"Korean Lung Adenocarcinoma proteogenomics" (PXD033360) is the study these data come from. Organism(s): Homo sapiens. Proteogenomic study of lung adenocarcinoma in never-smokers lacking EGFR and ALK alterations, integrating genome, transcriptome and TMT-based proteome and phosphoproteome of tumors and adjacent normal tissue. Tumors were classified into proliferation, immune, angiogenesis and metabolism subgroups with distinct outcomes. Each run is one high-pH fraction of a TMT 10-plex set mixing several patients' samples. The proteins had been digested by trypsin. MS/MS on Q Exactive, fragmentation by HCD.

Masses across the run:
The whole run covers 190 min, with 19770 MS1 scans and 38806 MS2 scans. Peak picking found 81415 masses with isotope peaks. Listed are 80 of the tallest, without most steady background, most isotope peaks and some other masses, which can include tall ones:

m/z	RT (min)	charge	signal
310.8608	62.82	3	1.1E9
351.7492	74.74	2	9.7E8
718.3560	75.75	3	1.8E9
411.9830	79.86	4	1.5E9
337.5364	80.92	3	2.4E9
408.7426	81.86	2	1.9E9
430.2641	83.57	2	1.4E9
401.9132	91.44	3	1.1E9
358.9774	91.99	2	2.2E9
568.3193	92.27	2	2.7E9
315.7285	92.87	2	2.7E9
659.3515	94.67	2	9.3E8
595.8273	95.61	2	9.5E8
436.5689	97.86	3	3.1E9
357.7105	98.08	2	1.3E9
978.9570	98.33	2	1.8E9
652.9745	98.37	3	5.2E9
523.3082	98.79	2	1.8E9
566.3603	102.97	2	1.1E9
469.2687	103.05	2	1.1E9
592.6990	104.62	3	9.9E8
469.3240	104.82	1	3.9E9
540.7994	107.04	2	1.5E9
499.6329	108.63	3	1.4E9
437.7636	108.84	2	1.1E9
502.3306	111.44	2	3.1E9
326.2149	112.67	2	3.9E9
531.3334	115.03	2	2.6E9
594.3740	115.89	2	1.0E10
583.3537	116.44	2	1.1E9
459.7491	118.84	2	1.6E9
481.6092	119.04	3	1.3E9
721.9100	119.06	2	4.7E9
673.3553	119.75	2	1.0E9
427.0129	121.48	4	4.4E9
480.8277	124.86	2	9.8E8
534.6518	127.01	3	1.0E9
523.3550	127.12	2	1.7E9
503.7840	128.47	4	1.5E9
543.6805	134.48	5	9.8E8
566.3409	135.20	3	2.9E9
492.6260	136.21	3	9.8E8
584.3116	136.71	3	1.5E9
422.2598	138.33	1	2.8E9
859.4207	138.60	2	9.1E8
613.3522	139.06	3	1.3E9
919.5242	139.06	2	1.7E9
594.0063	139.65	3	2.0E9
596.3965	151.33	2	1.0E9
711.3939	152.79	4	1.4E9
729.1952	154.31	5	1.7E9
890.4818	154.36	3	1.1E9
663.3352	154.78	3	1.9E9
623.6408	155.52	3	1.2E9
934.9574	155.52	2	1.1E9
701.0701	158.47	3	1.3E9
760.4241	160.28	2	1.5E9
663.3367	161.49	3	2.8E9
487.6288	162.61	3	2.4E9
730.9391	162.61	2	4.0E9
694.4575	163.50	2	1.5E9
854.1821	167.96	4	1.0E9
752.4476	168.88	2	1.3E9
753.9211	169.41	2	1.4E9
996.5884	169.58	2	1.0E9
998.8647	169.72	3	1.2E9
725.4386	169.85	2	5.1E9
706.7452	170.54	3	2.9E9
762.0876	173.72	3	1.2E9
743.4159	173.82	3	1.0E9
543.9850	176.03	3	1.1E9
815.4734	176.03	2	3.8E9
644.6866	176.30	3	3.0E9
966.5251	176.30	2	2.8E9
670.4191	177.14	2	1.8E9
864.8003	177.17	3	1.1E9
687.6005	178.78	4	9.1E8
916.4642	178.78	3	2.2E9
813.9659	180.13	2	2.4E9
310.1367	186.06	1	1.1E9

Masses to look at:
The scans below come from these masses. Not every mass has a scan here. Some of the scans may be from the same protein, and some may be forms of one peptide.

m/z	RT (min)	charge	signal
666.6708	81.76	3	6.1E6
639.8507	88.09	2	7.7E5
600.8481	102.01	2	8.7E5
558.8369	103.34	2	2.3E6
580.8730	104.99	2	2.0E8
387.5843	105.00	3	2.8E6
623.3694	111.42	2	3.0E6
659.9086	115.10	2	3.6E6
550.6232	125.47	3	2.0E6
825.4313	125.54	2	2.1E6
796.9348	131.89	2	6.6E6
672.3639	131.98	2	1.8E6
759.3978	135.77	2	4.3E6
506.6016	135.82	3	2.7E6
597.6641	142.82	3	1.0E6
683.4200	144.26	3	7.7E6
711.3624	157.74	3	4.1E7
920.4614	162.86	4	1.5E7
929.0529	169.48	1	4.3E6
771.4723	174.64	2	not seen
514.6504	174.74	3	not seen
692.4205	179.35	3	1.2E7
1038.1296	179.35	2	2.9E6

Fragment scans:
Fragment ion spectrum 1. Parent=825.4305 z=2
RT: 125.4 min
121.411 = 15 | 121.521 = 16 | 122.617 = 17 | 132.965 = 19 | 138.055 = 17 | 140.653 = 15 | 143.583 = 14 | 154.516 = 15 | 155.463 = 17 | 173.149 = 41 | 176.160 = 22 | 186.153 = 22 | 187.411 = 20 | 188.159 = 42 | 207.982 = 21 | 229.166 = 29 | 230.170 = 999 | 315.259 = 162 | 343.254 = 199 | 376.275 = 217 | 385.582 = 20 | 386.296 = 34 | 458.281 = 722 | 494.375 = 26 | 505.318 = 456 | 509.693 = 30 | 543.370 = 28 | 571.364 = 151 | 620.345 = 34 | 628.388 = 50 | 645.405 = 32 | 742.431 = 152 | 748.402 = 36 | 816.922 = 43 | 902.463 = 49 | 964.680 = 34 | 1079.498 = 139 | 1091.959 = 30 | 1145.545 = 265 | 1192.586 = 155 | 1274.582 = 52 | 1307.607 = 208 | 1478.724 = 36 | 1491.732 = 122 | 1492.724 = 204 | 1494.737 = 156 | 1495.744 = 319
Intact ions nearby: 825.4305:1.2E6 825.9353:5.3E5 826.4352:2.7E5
Proposed peptide: (+229.16)-IDLGNC(+57.02)QDEK(+229.16)
Match probability: 0.99
Fragment ions: 230.170 (intact tag) | 315.259 (a1) | 343.254 (b1) | 376.275 (y1) | 458.281 (b2) | 505.318 (y2) | 543.370 (a3) | 571.364 (b3) | 620.345 (y3) | 628.388 (b4) | 742.431 (b5) | 748.402 (y4) | 816.922 (parent-NH3²⁺) | 902.463 (b6) | 1079.498 (y7) | 1145.545 (b8) | 1192.586 (y8) | 1274.582 (b9) | 1307.607 (y9)

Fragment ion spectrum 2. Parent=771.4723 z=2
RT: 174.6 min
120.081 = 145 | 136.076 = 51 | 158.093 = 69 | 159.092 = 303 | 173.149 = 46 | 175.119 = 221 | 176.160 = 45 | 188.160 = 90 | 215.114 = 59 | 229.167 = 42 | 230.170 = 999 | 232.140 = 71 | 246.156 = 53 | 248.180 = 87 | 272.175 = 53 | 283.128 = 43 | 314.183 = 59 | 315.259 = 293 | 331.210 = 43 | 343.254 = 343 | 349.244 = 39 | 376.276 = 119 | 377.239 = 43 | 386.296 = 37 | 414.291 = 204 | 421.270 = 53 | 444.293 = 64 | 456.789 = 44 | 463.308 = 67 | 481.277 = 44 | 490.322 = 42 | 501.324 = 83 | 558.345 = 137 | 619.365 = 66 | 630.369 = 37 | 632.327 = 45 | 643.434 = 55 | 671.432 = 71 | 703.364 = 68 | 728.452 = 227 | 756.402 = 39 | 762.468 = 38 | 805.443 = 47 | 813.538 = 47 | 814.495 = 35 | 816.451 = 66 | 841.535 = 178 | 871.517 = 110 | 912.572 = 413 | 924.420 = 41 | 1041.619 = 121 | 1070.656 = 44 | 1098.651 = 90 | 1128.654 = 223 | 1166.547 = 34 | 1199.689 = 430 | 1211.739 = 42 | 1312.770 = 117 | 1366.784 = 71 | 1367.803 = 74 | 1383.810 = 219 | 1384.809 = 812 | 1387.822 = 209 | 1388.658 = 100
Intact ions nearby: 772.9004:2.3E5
Proposed peptide: (+229.16)-IASGLGLAWIVGR
Match probability: 0.99
Fragment ions: 158.093 (y1-NH3) | 159.092 (immonium W) | 175.119 (y1) | 215.114 (y2-NH3) | 230.170 (intact tag) | 232.140 (y2) | 314.183 (y3-NH3) | 315.259 (a1) | 331.210 (y3) | 343.254 (b1) | 386.296 (a2) | 414.291 (b2) | 444.293 (y4) | 501.324 (b3) | 558.345 (b4) | 630.369 (y5) | 643.434 (a5) | 671.432 (b5) | 728.452 (b6) | 762.468 (parent-H2O²⁺) | 813.538 (a7) | 814.495 (y7) | 841.535 (b7) | 871.517 (y8) | 912.572 (b8) | 1041.619 (y10) | 1070.656 (a9) | 1098.651 (b9) | 1128.654 (y11) | 1199.689 (y12) | 1211.739 (b10)

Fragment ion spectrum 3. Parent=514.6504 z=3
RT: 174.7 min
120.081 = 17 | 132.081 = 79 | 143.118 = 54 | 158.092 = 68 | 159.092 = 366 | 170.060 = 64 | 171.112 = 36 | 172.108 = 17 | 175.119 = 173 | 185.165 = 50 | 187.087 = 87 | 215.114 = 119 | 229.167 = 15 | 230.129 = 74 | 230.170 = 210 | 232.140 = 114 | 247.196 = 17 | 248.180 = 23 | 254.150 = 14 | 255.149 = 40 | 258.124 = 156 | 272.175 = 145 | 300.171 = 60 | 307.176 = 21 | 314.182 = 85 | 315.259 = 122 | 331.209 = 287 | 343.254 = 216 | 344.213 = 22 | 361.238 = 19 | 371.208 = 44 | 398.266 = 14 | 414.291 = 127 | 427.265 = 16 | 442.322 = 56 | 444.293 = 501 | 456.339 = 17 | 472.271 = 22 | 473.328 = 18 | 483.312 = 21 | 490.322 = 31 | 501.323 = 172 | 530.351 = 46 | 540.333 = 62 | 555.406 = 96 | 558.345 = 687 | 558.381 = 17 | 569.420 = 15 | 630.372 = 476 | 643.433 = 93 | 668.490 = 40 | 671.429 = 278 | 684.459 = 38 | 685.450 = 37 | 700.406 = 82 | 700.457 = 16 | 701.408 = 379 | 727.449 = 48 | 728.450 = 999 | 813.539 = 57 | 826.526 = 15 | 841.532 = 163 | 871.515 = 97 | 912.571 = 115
Same neutral mass as scan 2, in a different charge state and at about the same time. The peaks in common include that scan's b7, b8, y1, y2, y3, y4, y5 and y8.
Proposed peptide: (+229.16)-IASGLGLAWIVGR
Match probability: 0.99
Fragment ions: 143.118 (int(GL-CO)) | 158.092 (y1-NH3) | 159.092 (immonium W) | 171.112 (int(GL)) | 175.119 (y1) | 215.114 (y2-NH3) | 230.129 (int(AW-CO)) | 230.170 (intact tag) | 232.140 (y2) | 258.124 (int(AW)) | 272.175 (int(WI-CO)) | 300.171 (int(WI)) | 307.176 (y5-NH3²⁺) | 314.182 (y3-NH3) | 315.259 (a1) | 331.209 (y3) | 343.254 (b1) | 371.208 (int(LAW)) | 414.291 (b2) | 427.265 (y4-NH3) | 444.293 (y4) | 473.328 (a3) | 483.312 (b3-H2O) | 501.323 (b3) | 530.351 (a4) | 540.333 (b4-H2O) | 558.345 (b4) | 630.372 (y5) | 643.433 (a5) | 671.429 (b5) | 700.457 (a6) | 701.408 (y6) | 728.450 (b6) | 813.539 (a7) | 841.532 (b7) | 871.515 (y8) | 912.571 (b8)

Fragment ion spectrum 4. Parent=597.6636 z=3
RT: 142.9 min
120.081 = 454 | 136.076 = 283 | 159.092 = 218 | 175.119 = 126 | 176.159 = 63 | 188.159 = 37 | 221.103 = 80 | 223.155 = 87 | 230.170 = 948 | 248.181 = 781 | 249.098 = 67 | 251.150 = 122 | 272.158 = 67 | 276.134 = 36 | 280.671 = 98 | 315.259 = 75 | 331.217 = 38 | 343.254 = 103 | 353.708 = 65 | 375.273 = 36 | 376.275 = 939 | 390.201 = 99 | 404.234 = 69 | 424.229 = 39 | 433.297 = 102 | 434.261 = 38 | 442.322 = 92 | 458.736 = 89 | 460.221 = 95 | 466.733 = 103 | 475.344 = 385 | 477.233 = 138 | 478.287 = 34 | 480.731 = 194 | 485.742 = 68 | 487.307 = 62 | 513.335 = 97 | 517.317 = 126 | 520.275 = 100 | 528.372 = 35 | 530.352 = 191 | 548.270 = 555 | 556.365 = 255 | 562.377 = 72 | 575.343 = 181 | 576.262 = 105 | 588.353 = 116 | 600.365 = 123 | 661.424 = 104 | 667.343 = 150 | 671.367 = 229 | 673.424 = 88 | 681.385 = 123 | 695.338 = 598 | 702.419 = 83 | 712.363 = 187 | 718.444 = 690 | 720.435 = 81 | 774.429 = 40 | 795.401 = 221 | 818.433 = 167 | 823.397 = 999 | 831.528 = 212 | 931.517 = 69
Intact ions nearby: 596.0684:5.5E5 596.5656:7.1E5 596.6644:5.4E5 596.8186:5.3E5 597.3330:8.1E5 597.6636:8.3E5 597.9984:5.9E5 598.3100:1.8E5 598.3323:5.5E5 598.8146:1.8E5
Proposed peptide: (+229.16)-C(+57.02)SAFQHLGWVK(+229.16)
Match probability: 0.99
Fragment ions: 120.081 (immonium F) | 159.092 (immonium W) | 223.155 (int(HL-CO)) | 230.170 (intact tag) | 251.150 (int(HL)) | 276.134 (int(FQ)) | 331.217 (y3²⁺) | 376.275 (y1) | 390.201 (b1) | 475.344 (y2) | 477.233 (b2) | 480.731 (b6²⁺) | 520.275 (a3) | 548.270 (b3) | 661.424 (y3) | 667.343 (a4) | 695.338 (b4) | 718.444 (y4) | 795.401 (a5) | 823.397 (b5) | 831.528 (y5)

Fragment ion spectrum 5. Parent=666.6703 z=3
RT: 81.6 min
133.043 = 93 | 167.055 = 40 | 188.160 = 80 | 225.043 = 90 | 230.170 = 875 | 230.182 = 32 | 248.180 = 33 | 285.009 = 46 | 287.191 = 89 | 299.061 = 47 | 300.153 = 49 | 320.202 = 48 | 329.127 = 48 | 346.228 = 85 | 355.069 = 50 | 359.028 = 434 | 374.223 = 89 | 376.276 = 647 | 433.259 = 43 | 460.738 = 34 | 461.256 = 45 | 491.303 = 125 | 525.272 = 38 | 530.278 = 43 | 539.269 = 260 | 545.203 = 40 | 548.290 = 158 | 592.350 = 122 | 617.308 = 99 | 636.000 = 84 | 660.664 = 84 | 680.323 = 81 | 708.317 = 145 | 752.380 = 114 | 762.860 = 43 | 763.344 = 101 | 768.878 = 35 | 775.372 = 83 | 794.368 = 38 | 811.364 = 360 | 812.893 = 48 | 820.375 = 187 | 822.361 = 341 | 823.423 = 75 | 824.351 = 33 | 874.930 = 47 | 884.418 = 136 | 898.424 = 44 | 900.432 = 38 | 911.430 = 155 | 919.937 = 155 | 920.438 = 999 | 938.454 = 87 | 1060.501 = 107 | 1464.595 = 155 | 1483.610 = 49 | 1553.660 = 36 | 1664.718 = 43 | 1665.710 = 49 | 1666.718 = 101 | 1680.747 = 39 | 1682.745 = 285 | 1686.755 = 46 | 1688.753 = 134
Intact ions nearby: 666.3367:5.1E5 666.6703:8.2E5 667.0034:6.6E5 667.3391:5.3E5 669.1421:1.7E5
Proposed peptide: (+229.16)-GSSSC(+57.02)NVRPAC(+57.02)TDK(+229.16) as its M+1 isotope
Match probability: 0.99
Fragment ions: 133.043 (immonium C(cam)) | 230.170 (intact tag) | 287.191 (b1) | 329.127 (int(PAC(+57.02))) | 346.228 (a2) | 374.223 (b2) | 376.276 (y1) | 433.259 (a3) | 460.738 (y6²⁺) | 461.256 (b3) | 491.303 (y2) | 530.278 (b4-H2O) | 539.269 (b8²⁺) | 545.203 (int(PAC(+57.02)TD)) | 548.290 (b4) | 592.350 (y3) | 660.664 (parent-NH3³⁺) | 680.323 (a5) | 708.317 (b5) | 752.380 (y4) | 768.878 (y11²⁺) | 794.368 (a6) | 811.364 (b13²⁺) | 822.361 (b6) | 823.423 (y5) | 1060.501 (b8-NH3)

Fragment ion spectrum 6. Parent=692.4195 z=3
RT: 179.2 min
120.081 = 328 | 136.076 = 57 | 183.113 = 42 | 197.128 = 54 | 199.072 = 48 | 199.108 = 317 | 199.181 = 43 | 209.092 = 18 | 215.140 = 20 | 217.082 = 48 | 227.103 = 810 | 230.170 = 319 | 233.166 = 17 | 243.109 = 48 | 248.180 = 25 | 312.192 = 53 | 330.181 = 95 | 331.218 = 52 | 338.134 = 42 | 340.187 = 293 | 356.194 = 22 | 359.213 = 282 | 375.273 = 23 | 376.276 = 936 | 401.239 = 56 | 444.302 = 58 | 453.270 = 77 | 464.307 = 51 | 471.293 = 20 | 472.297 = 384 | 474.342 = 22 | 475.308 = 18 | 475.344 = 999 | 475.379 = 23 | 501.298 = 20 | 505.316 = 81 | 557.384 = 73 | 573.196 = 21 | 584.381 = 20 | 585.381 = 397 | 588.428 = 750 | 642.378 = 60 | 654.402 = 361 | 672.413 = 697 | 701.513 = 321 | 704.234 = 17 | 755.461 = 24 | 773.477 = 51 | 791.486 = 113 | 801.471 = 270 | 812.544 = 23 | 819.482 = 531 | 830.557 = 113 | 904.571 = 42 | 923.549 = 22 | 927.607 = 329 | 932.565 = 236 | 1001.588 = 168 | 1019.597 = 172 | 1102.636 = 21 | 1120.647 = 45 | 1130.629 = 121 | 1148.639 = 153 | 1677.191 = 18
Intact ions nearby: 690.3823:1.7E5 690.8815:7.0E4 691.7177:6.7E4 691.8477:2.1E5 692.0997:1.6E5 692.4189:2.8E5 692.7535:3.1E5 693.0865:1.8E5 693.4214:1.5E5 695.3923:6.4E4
Proposed peptide: (+229.16)-ELISFLSEPEILVK(+229.16)
Match probability: 0.99
Fragment ions: 120.081 (immonium F) | 199.072 (int(SE-H2O)) | 199.108 (int(EP-CO)) | 209.092 (int(EP-H2O)) | 217.082 (int(SE)) | 227.103 (int(EP)) | 230.170 (intact tag) | 331.218 (a1) | 340.187 (int(PEI)) | 359.213 (b1) | 376.276 (y1) | 444.302 (a2) | 453.270 (int(PEIL)) | 464.307 (y6²⁺) | 472.297 (b2) | 475.344 (y2) | 557.384 (a3) | 585.381 (b3) | 588.428 (y3) | 654.402 (b4-H2O) | 672.413 (b4) | 701.513 (y4) | 791.486 (a5) | 801.471 (b5-H2O) | 812.544 (y5-H2O) | 819.482 (b5) | 830.557 (y5) | 904.571 (a6) | 927.607 (y6) | 932.565 (b6) | 1001.588 (b7-H2O) | 1019.597 (b7) | 1120.647 (a8) | 1130.629 (b8-H2O) | 1148.639 (b8)

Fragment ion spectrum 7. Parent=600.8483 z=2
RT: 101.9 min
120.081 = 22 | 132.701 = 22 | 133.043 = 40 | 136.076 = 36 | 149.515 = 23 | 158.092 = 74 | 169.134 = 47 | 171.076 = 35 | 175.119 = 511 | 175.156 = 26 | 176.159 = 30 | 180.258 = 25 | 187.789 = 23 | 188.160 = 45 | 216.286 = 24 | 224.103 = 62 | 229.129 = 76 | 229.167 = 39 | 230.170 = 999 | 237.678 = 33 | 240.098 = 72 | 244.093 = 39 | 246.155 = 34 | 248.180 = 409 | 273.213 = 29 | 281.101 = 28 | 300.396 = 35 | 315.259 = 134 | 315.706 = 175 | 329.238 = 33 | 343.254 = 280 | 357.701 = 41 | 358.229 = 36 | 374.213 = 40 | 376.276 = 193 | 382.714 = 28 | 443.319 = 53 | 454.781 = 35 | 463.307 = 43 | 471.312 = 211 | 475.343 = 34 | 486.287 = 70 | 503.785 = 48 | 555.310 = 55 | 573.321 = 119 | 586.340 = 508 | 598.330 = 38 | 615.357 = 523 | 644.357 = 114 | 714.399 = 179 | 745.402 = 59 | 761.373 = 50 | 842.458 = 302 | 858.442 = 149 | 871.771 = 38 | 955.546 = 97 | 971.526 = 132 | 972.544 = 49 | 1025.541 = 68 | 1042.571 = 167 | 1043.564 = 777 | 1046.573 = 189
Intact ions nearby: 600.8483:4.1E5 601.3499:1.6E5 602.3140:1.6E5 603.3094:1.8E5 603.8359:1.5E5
Proposed peptide: (+229.16)-LQDQQLAR
Match probability: 0.99
Fragment ions: 158.092 (y1-NH3) | 175.119 (y1) | 229.129 (y2-NH3) | 230.170 (intact tag) | 244.093 (int(QD)) | 246.155 (y2) | 315.259 (a1) | 343.254 (b1) | 443.319 (a2) | 471.312 (b2) | 586.340 (b3) | 598.330 (y5-NH3) | 615.357 (y5) | 714.399 (b4) | 842.458 (b5) | 858.442 (y7) | 955.546 (b6)

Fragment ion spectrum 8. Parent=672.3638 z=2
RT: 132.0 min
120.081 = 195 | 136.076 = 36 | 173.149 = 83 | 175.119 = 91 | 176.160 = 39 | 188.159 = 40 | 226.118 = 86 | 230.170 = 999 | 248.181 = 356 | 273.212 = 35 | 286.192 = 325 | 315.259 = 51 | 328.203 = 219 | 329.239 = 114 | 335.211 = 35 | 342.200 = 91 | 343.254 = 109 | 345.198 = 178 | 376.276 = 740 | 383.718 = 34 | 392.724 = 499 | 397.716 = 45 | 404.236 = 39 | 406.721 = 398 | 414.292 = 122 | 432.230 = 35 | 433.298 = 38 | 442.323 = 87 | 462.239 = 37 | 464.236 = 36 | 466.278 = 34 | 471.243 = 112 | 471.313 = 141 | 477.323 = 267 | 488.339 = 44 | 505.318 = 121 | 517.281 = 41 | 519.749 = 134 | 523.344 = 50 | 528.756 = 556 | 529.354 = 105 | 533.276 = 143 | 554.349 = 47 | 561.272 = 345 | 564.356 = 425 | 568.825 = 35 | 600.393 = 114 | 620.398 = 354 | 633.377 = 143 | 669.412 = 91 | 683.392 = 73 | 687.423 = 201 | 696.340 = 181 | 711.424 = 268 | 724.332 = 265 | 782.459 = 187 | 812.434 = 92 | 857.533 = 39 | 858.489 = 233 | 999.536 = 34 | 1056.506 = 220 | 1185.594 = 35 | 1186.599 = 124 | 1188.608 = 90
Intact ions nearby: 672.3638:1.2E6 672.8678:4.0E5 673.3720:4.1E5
Proposed peptide: (+229.16)-DSEYPFK(+229.16)
Match probability: 0.98
Fragment ions: 120.081 (immonium F) | 136.076 (immonium Y) | 230.170 (intact tag) | 345.198 (b1) | 376.276 (y1) | 383.718 (y4-NH3²⁺) | 404.236 (a2) | 432.230 (b2) | 523.344 (y2) | 533.276 (a3) | 561.272 (b3) | 620.398 (y3) | 696.340 (a4) | 724.332 (b4) | 999.536 (y6)

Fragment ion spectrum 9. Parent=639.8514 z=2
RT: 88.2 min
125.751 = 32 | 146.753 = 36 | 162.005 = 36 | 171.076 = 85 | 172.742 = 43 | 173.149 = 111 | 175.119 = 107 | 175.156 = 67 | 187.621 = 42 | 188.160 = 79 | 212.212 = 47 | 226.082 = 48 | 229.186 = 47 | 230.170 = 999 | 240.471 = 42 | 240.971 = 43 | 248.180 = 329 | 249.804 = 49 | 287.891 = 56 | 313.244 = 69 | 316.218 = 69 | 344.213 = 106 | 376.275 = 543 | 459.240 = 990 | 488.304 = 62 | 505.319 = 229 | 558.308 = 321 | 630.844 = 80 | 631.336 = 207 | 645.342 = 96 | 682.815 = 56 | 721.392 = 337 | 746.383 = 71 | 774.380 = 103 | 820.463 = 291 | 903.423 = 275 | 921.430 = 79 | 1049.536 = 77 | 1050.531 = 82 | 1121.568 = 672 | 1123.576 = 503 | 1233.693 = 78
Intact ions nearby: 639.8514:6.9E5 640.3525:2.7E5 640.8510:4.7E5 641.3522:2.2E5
Proposed peptide: (+229.16)-NDVSEEK(+229.16)
Match probability: 0.99
Fragment ions: 230.170 (intact tag) | 316.218 (a1) | 344.213 (b1) | 376.275 (y1) | 459.240 (b2) | 505.319 (y2) | 558.308 (b3) | 630.844 (parent-H2O²⁺) | 631.336 (parent-NH3²⁺) | 645.342 (b4) | 721.392 (y4) | 746.383 (a5) | 774.380 (b5) | 820.463 (y5) | 903.423 (b6)

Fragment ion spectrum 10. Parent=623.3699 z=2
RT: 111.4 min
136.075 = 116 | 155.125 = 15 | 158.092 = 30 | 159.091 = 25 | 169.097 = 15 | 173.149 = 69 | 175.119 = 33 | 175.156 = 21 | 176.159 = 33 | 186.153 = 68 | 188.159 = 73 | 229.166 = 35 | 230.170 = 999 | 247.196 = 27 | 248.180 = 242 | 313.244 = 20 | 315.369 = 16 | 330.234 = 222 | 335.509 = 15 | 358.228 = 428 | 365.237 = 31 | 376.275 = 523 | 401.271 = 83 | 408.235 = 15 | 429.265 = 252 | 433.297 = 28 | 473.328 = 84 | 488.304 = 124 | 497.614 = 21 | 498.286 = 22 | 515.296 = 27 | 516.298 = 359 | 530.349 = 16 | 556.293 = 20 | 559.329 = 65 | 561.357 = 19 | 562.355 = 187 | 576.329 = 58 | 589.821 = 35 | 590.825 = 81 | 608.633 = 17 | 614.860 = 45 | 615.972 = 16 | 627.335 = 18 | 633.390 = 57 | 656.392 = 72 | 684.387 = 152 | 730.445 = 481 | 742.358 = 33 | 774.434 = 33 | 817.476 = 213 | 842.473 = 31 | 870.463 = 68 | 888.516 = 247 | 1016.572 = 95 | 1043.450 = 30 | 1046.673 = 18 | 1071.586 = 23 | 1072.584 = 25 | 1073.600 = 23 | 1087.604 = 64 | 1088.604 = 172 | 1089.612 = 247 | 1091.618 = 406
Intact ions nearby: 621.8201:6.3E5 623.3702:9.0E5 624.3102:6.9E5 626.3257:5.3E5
Proposed peptide: (+229.16)-QASPAWK(+229.16)
Match probability: 0.99
Fragment ions: 159.091 (immonium W) | 169.097 (int(PA)) | 230.170 (intact tag) | 330.234 (a1) | 358.228 (b1) | 376.275 (y1) | 401.271 (a2) | 429.265 (b2) | 488.304 (a3) | 498.286 (b3-H2O) | 516.298 (b3) | 562.355 (y2) | 614.860 (parent-NH3²⁺) | 633.390 (y3) | 656.392 (a5) | 684.387 (b5) | 730.445 (y4) | 817.476 (y5) | 842.473 (a6) | 870.463 (b6) | 888.516 (y6)

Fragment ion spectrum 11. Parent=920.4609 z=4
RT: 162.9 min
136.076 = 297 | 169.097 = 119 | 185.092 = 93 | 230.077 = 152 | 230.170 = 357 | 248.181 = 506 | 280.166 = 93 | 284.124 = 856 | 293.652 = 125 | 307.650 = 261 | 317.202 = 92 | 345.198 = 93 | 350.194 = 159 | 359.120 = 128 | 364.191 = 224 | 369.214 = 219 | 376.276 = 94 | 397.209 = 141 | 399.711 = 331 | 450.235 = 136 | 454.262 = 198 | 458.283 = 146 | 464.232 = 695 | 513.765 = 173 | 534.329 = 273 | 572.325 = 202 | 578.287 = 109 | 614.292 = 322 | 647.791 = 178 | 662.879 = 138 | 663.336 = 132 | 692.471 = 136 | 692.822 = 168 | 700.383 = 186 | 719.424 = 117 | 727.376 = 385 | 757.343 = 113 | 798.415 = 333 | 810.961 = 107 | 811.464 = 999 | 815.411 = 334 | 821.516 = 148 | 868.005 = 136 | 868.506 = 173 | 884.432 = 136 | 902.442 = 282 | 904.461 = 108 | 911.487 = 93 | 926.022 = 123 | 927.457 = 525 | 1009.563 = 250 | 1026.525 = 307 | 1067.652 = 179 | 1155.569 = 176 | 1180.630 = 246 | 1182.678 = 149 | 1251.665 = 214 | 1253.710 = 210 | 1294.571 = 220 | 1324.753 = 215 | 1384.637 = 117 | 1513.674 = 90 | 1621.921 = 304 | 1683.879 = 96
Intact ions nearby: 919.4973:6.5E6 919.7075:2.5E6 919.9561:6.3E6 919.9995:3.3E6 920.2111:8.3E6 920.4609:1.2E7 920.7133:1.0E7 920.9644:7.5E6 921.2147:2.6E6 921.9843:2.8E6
Proposed peptide: (+229.16)-DLNQDSYNDVVVGAPLEDNHAGAIYIFHGFR as its M+3 isotope
Match probability: 0.90
Fragment ions: 136.076 (immonium Y) | 230.170 (intact tag) | 317.202 (a1) | 345.198 (b1) | 458.283 (b2) | 572.325 (b3) | 663.336 (y5) | 700.383 (b4) | 815.411 (b5) | 884.432 (b6-H2O) | 902.442 (b6) | 1180.630 (y10) | 1251.665 (y11) | 1294.571 (b9)

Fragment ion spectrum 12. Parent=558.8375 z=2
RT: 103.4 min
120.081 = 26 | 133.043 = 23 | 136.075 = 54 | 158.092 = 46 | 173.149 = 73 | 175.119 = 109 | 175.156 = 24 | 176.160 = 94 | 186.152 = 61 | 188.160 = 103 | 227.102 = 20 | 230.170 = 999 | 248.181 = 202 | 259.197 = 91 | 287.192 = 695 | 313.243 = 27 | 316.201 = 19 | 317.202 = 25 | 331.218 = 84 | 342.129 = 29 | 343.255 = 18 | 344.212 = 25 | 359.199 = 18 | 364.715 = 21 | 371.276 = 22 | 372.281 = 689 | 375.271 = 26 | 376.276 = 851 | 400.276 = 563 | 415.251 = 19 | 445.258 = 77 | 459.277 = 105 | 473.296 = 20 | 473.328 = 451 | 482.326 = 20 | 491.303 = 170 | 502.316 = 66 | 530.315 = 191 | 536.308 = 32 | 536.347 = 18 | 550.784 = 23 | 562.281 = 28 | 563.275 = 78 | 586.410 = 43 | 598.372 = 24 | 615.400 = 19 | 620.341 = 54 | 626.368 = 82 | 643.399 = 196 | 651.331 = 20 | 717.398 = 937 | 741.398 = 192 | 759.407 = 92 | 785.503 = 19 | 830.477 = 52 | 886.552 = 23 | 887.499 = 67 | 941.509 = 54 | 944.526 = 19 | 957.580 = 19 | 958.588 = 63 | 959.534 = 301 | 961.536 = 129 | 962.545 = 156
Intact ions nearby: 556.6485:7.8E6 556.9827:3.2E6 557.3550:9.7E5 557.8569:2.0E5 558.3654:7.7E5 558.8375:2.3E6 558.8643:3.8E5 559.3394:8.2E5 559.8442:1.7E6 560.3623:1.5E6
Proposed peptide: none found

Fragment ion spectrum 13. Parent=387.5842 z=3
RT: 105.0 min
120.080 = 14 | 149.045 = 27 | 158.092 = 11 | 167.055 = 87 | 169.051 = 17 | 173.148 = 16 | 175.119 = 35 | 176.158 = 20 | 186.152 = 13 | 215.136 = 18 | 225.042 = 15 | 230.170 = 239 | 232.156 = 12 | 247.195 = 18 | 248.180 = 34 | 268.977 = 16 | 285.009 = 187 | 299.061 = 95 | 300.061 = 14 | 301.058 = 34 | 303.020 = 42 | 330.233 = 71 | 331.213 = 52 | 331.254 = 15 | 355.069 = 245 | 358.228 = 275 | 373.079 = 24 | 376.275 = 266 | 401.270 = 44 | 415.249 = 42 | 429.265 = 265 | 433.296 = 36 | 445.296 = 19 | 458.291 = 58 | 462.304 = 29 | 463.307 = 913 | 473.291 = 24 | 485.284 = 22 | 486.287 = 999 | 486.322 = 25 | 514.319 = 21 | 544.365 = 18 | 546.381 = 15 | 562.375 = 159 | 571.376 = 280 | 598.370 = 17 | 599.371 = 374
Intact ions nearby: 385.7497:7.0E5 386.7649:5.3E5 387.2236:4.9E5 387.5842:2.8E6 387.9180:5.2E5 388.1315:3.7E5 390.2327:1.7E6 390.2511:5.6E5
Proposed peptide: (+229.16)-QAGLVSK(+229.16)
Match probability: 0.99
Fragment ions: 230.170 (intact tag) | 232.156 (y2²⁺) | 330.233 (a1) | 358.228 (b1) | 376.275 (y1) | 401.270 (a2) | 429.265 (b2) | 445.296 (y2-H2O) | 458.291 (a3) | 463.307 (y2) | 486.287 (b3) | 544.365 (y3-H2O) | 562.375 (y3) | 571.376 (a4) | 599.371 (b4)

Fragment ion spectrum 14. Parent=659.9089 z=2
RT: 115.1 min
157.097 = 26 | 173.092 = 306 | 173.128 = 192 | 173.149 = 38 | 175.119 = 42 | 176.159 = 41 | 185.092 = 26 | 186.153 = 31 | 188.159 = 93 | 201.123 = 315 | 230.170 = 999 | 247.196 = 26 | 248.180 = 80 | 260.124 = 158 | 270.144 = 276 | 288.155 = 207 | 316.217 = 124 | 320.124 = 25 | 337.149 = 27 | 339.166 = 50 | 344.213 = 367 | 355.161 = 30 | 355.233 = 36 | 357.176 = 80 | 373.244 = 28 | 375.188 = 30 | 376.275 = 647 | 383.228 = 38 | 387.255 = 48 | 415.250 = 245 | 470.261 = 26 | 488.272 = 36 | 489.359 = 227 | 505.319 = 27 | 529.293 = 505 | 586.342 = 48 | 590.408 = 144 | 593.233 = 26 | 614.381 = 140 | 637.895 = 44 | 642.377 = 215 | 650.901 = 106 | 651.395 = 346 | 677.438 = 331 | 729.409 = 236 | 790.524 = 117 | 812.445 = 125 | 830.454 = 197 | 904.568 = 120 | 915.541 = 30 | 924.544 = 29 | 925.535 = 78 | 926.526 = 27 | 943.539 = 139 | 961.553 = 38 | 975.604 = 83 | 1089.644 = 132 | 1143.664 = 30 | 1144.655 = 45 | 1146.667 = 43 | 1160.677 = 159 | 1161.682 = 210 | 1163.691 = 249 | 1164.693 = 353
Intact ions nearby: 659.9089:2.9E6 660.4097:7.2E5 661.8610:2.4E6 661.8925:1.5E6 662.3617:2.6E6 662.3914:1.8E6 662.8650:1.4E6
Proposed peptide: (+229.16)-NANLSTIK(+229.16)
Match probability: 0.99
Fragment ions: 173.128 (int(LS-CO)) | 201.123 (int(LS)) | 230.170 (intact tag) | 316.217 (a1) | 344.213 (b1) | 376.275 (y1) | 387.255 (a2) | 415.250 (b2) | 489.359 (y2) | 529.293 (b3) | 590.408 (y3) | 614.381 (a4) | 642.377 (b4) | 650.901 (parent-H2O²⁺) | 651.395 (parent-NH3²⁺) | 677.438 (y4) | 729.409 (b5) | 790.524 (y5) | 812.445 (b6-H2O) | 830.454 (b6) | 904.568 (y6) | 915.541 (a7) | 925.535 (b7-H2O) | 943.539 (b7) | 975.604 (y7)

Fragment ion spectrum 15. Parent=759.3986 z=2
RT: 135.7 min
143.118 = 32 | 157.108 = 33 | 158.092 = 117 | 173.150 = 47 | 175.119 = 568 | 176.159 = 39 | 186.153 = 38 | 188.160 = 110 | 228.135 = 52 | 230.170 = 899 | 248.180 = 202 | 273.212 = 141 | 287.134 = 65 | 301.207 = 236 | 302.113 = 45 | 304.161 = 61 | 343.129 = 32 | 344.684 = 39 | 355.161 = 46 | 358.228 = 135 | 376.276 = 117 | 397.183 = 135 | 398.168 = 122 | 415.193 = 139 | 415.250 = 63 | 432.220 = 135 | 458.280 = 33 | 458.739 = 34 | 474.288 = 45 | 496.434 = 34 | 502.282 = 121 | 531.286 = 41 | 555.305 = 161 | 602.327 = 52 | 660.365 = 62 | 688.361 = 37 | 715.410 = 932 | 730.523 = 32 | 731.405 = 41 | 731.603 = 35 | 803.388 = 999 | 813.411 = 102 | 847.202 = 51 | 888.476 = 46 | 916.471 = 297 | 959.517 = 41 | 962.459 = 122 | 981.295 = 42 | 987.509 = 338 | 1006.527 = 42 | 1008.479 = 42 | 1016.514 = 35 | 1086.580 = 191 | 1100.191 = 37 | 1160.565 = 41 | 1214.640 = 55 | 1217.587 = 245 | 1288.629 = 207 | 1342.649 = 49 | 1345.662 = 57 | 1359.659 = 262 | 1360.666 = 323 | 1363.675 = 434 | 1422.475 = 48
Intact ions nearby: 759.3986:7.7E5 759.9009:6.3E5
Proposed peptide: (+229.16)-AGGSWDLAVQER
Match probability: 0.99
Fragment ions: 157.108 (y1-H2O) | 158.092 (y1-NH3) | 175.119 (y1) | 228.135 (int(VQ)) | 230.170 (intact tag) | 273.212 (a1) | 287.134 (y2-NH3) | 301.207 (b1) | 302.113 (int(WD)) | 304.161 (y2) | 358.228 (b2) | 415.193 (y3-NH3) | 415.250 (b3) | 432.220 (y3) | 474.288 (a4) | 502.282 (b4) | 531.286 (y4) | 602.327 (y5) | 660.365 (a5) | 688.361 (b5) | 715.410 (y6) | 803.388 (b6) | 813.411 (y7-NH3) | 888.476 (a7) | 916.471 (b7) | 959.517 (a8) | 987.509 (b8) | 1016.514 (y8) | 1086.580 (b9) | 1160.565 (y10) | 1214.640 (b10) | 1217.587 (y11)

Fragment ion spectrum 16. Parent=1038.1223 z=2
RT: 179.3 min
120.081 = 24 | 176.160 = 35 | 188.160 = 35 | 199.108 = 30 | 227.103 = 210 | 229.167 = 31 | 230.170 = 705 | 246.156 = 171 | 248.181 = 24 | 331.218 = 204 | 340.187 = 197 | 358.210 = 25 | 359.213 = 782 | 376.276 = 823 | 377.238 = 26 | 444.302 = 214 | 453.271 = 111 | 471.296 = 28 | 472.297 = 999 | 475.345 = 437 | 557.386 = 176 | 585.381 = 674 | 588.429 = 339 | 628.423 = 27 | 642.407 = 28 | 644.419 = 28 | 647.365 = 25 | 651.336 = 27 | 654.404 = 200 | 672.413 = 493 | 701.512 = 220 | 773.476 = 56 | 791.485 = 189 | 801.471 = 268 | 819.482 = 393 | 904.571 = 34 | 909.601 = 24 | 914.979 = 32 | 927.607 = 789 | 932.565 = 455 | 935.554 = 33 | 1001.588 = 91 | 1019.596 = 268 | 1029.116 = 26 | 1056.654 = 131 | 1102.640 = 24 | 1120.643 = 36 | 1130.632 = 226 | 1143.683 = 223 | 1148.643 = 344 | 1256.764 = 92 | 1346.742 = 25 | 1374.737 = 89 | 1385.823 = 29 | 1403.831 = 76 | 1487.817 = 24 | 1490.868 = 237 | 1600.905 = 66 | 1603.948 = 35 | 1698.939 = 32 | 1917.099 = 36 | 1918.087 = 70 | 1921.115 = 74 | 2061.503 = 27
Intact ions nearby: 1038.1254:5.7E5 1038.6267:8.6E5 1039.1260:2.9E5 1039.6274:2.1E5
The same neutral mass as scan 6, in a different charge state and at about the same time. Recurring here: scan 6's b6, b7, b8, y1, y2, y3, y4 and y6.
Proposed peptide: (+229.16)-ELISFLSEPEILVK(+229.16)
Match probability: 0.99
Fragment ions: 120.081 (immonium F) | 199.108 (int(EP-CO)) | 227.103 (int(EP)) | 230.170 (intact tag) | 331.218 (a1) | 340.187 (int(PEI)) | 359.213 (b1) | 376.276 (y1) | 444.302 (a2) | 453.271 (int(PEIL)) | 472.297 (b2) | 475.345 (y2) | 557.386 (a3) | 585.381 (b3) | 588.429 (y3) | 644.419 (a4) | 654.404 (b4-H2O) | 672.413 (b4) | 701.512 (y4) | 791.485 (a5) | 801.471 (b5-H2O) | 819.482 (b5) | 904.571 (a6) | 909.601 (y6-H2O) | 927.607 (y6) | 932.565 (b6) | 1001.588 (b7-H2O) | 1019.596 (b7) | 1029.116 (parent-H2O²⁺) | 1056.654 (y7) | 1120.643 (a8) | 1130.632 (b8-H2O) | 1143.683 (y8) | 1148.643 (b8) | 1256.764 (y9) | 1346.742 (a10) | 1374.737 (b10) | 1385.823 (y10-H2O) | 1403.831 (y10) | 1487.817 (b11) | 1490.868 (y11) | 1600.905 (b12) | 1603.948 (y12)

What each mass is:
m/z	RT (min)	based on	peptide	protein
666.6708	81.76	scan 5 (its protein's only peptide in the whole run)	(+229.16)-GSSSC(+57.02)NVRPAC(+57.02)TDK(+229.16) as its M+1 isotope	ELAPOR1 (rests on one peptide)
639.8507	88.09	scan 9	(+229.16)-NDVSEEK(+229.16)	LIMCH1
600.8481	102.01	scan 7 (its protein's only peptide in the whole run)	(+229.16)-LQDQQLAR	FAM167A (rests on one peptide)
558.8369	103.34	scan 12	unlabelled	-
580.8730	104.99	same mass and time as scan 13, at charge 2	(+229.16)-QAGLVSK(+229.16)	ECHS1
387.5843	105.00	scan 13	(+229.16)-QAGLVSK(+229.16)	ECHS1
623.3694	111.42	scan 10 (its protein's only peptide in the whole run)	(+229.16)-QASPAWK(+229.16)	MEA1 (rests on one peptide)
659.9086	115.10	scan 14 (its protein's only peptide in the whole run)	(+229.16)-NANLSTIK(+229.16)	PIK3CD (rests on one peptide)
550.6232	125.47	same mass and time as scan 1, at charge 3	(+229.16)-IDLGNC(+57.02)QDEK(+229.16)	LIMCH1
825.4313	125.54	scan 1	(+229.16)-IDLGNC(+57.02)QDEK(+229.16)	LIMCH1
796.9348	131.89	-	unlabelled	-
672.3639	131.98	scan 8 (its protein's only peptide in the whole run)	(+229.16)-DSEYPFK(+229.16)	CTSO (rests on one peptide)
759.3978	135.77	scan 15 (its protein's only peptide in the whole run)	(+229.16)-AGGSWDLAVQER	CPN2 (rests on one peptide)
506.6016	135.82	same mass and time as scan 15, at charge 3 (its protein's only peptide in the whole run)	(+229.16)-AGGSWDLAVQER	CPN2 (rests on one peptide)
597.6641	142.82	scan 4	(+229.16)-C(+57.02)SAFQHLGWVK(+229.16)	MGST3
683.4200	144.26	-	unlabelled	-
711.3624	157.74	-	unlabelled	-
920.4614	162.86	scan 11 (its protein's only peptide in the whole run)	(+229.16)-DLNQDSYNDVVVGAPLEDNHAGAIYIFHGFR as its M+3 isotope	ITGA11 (rests on one peptide)
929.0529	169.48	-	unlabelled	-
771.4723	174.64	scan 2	(+229.16)-IASGLGLAWIVGR	MGST3
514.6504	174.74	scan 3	(+229.16)-IASGLGLAWIVGR	MGST3
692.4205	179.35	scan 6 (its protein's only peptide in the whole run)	(+229.16)-ELISFLSEPEILVK(+229.16)	RIMOC1 (rests on one peptide)
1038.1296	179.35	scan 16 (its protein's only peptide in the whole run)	(+229.16)-ELISFLSEPEILVK(+229.16)	RIMOC1 (rests on one peptide)

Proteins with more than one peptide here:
- Scans 1 and 9: 2 peptides of LIM and calponin homology domains-containing protein 1 (LIMCH1, Q9UPQ0). These scans cover residues 686-692 and 858-867 of its 1083 residues.
- Scans 2, 3 and 4: 2 peptides of Glutathione S-transferase 3, mitochondrial (MGST3, O14880). These scans cover residues 85-97 and 131-141 of its 152 residues.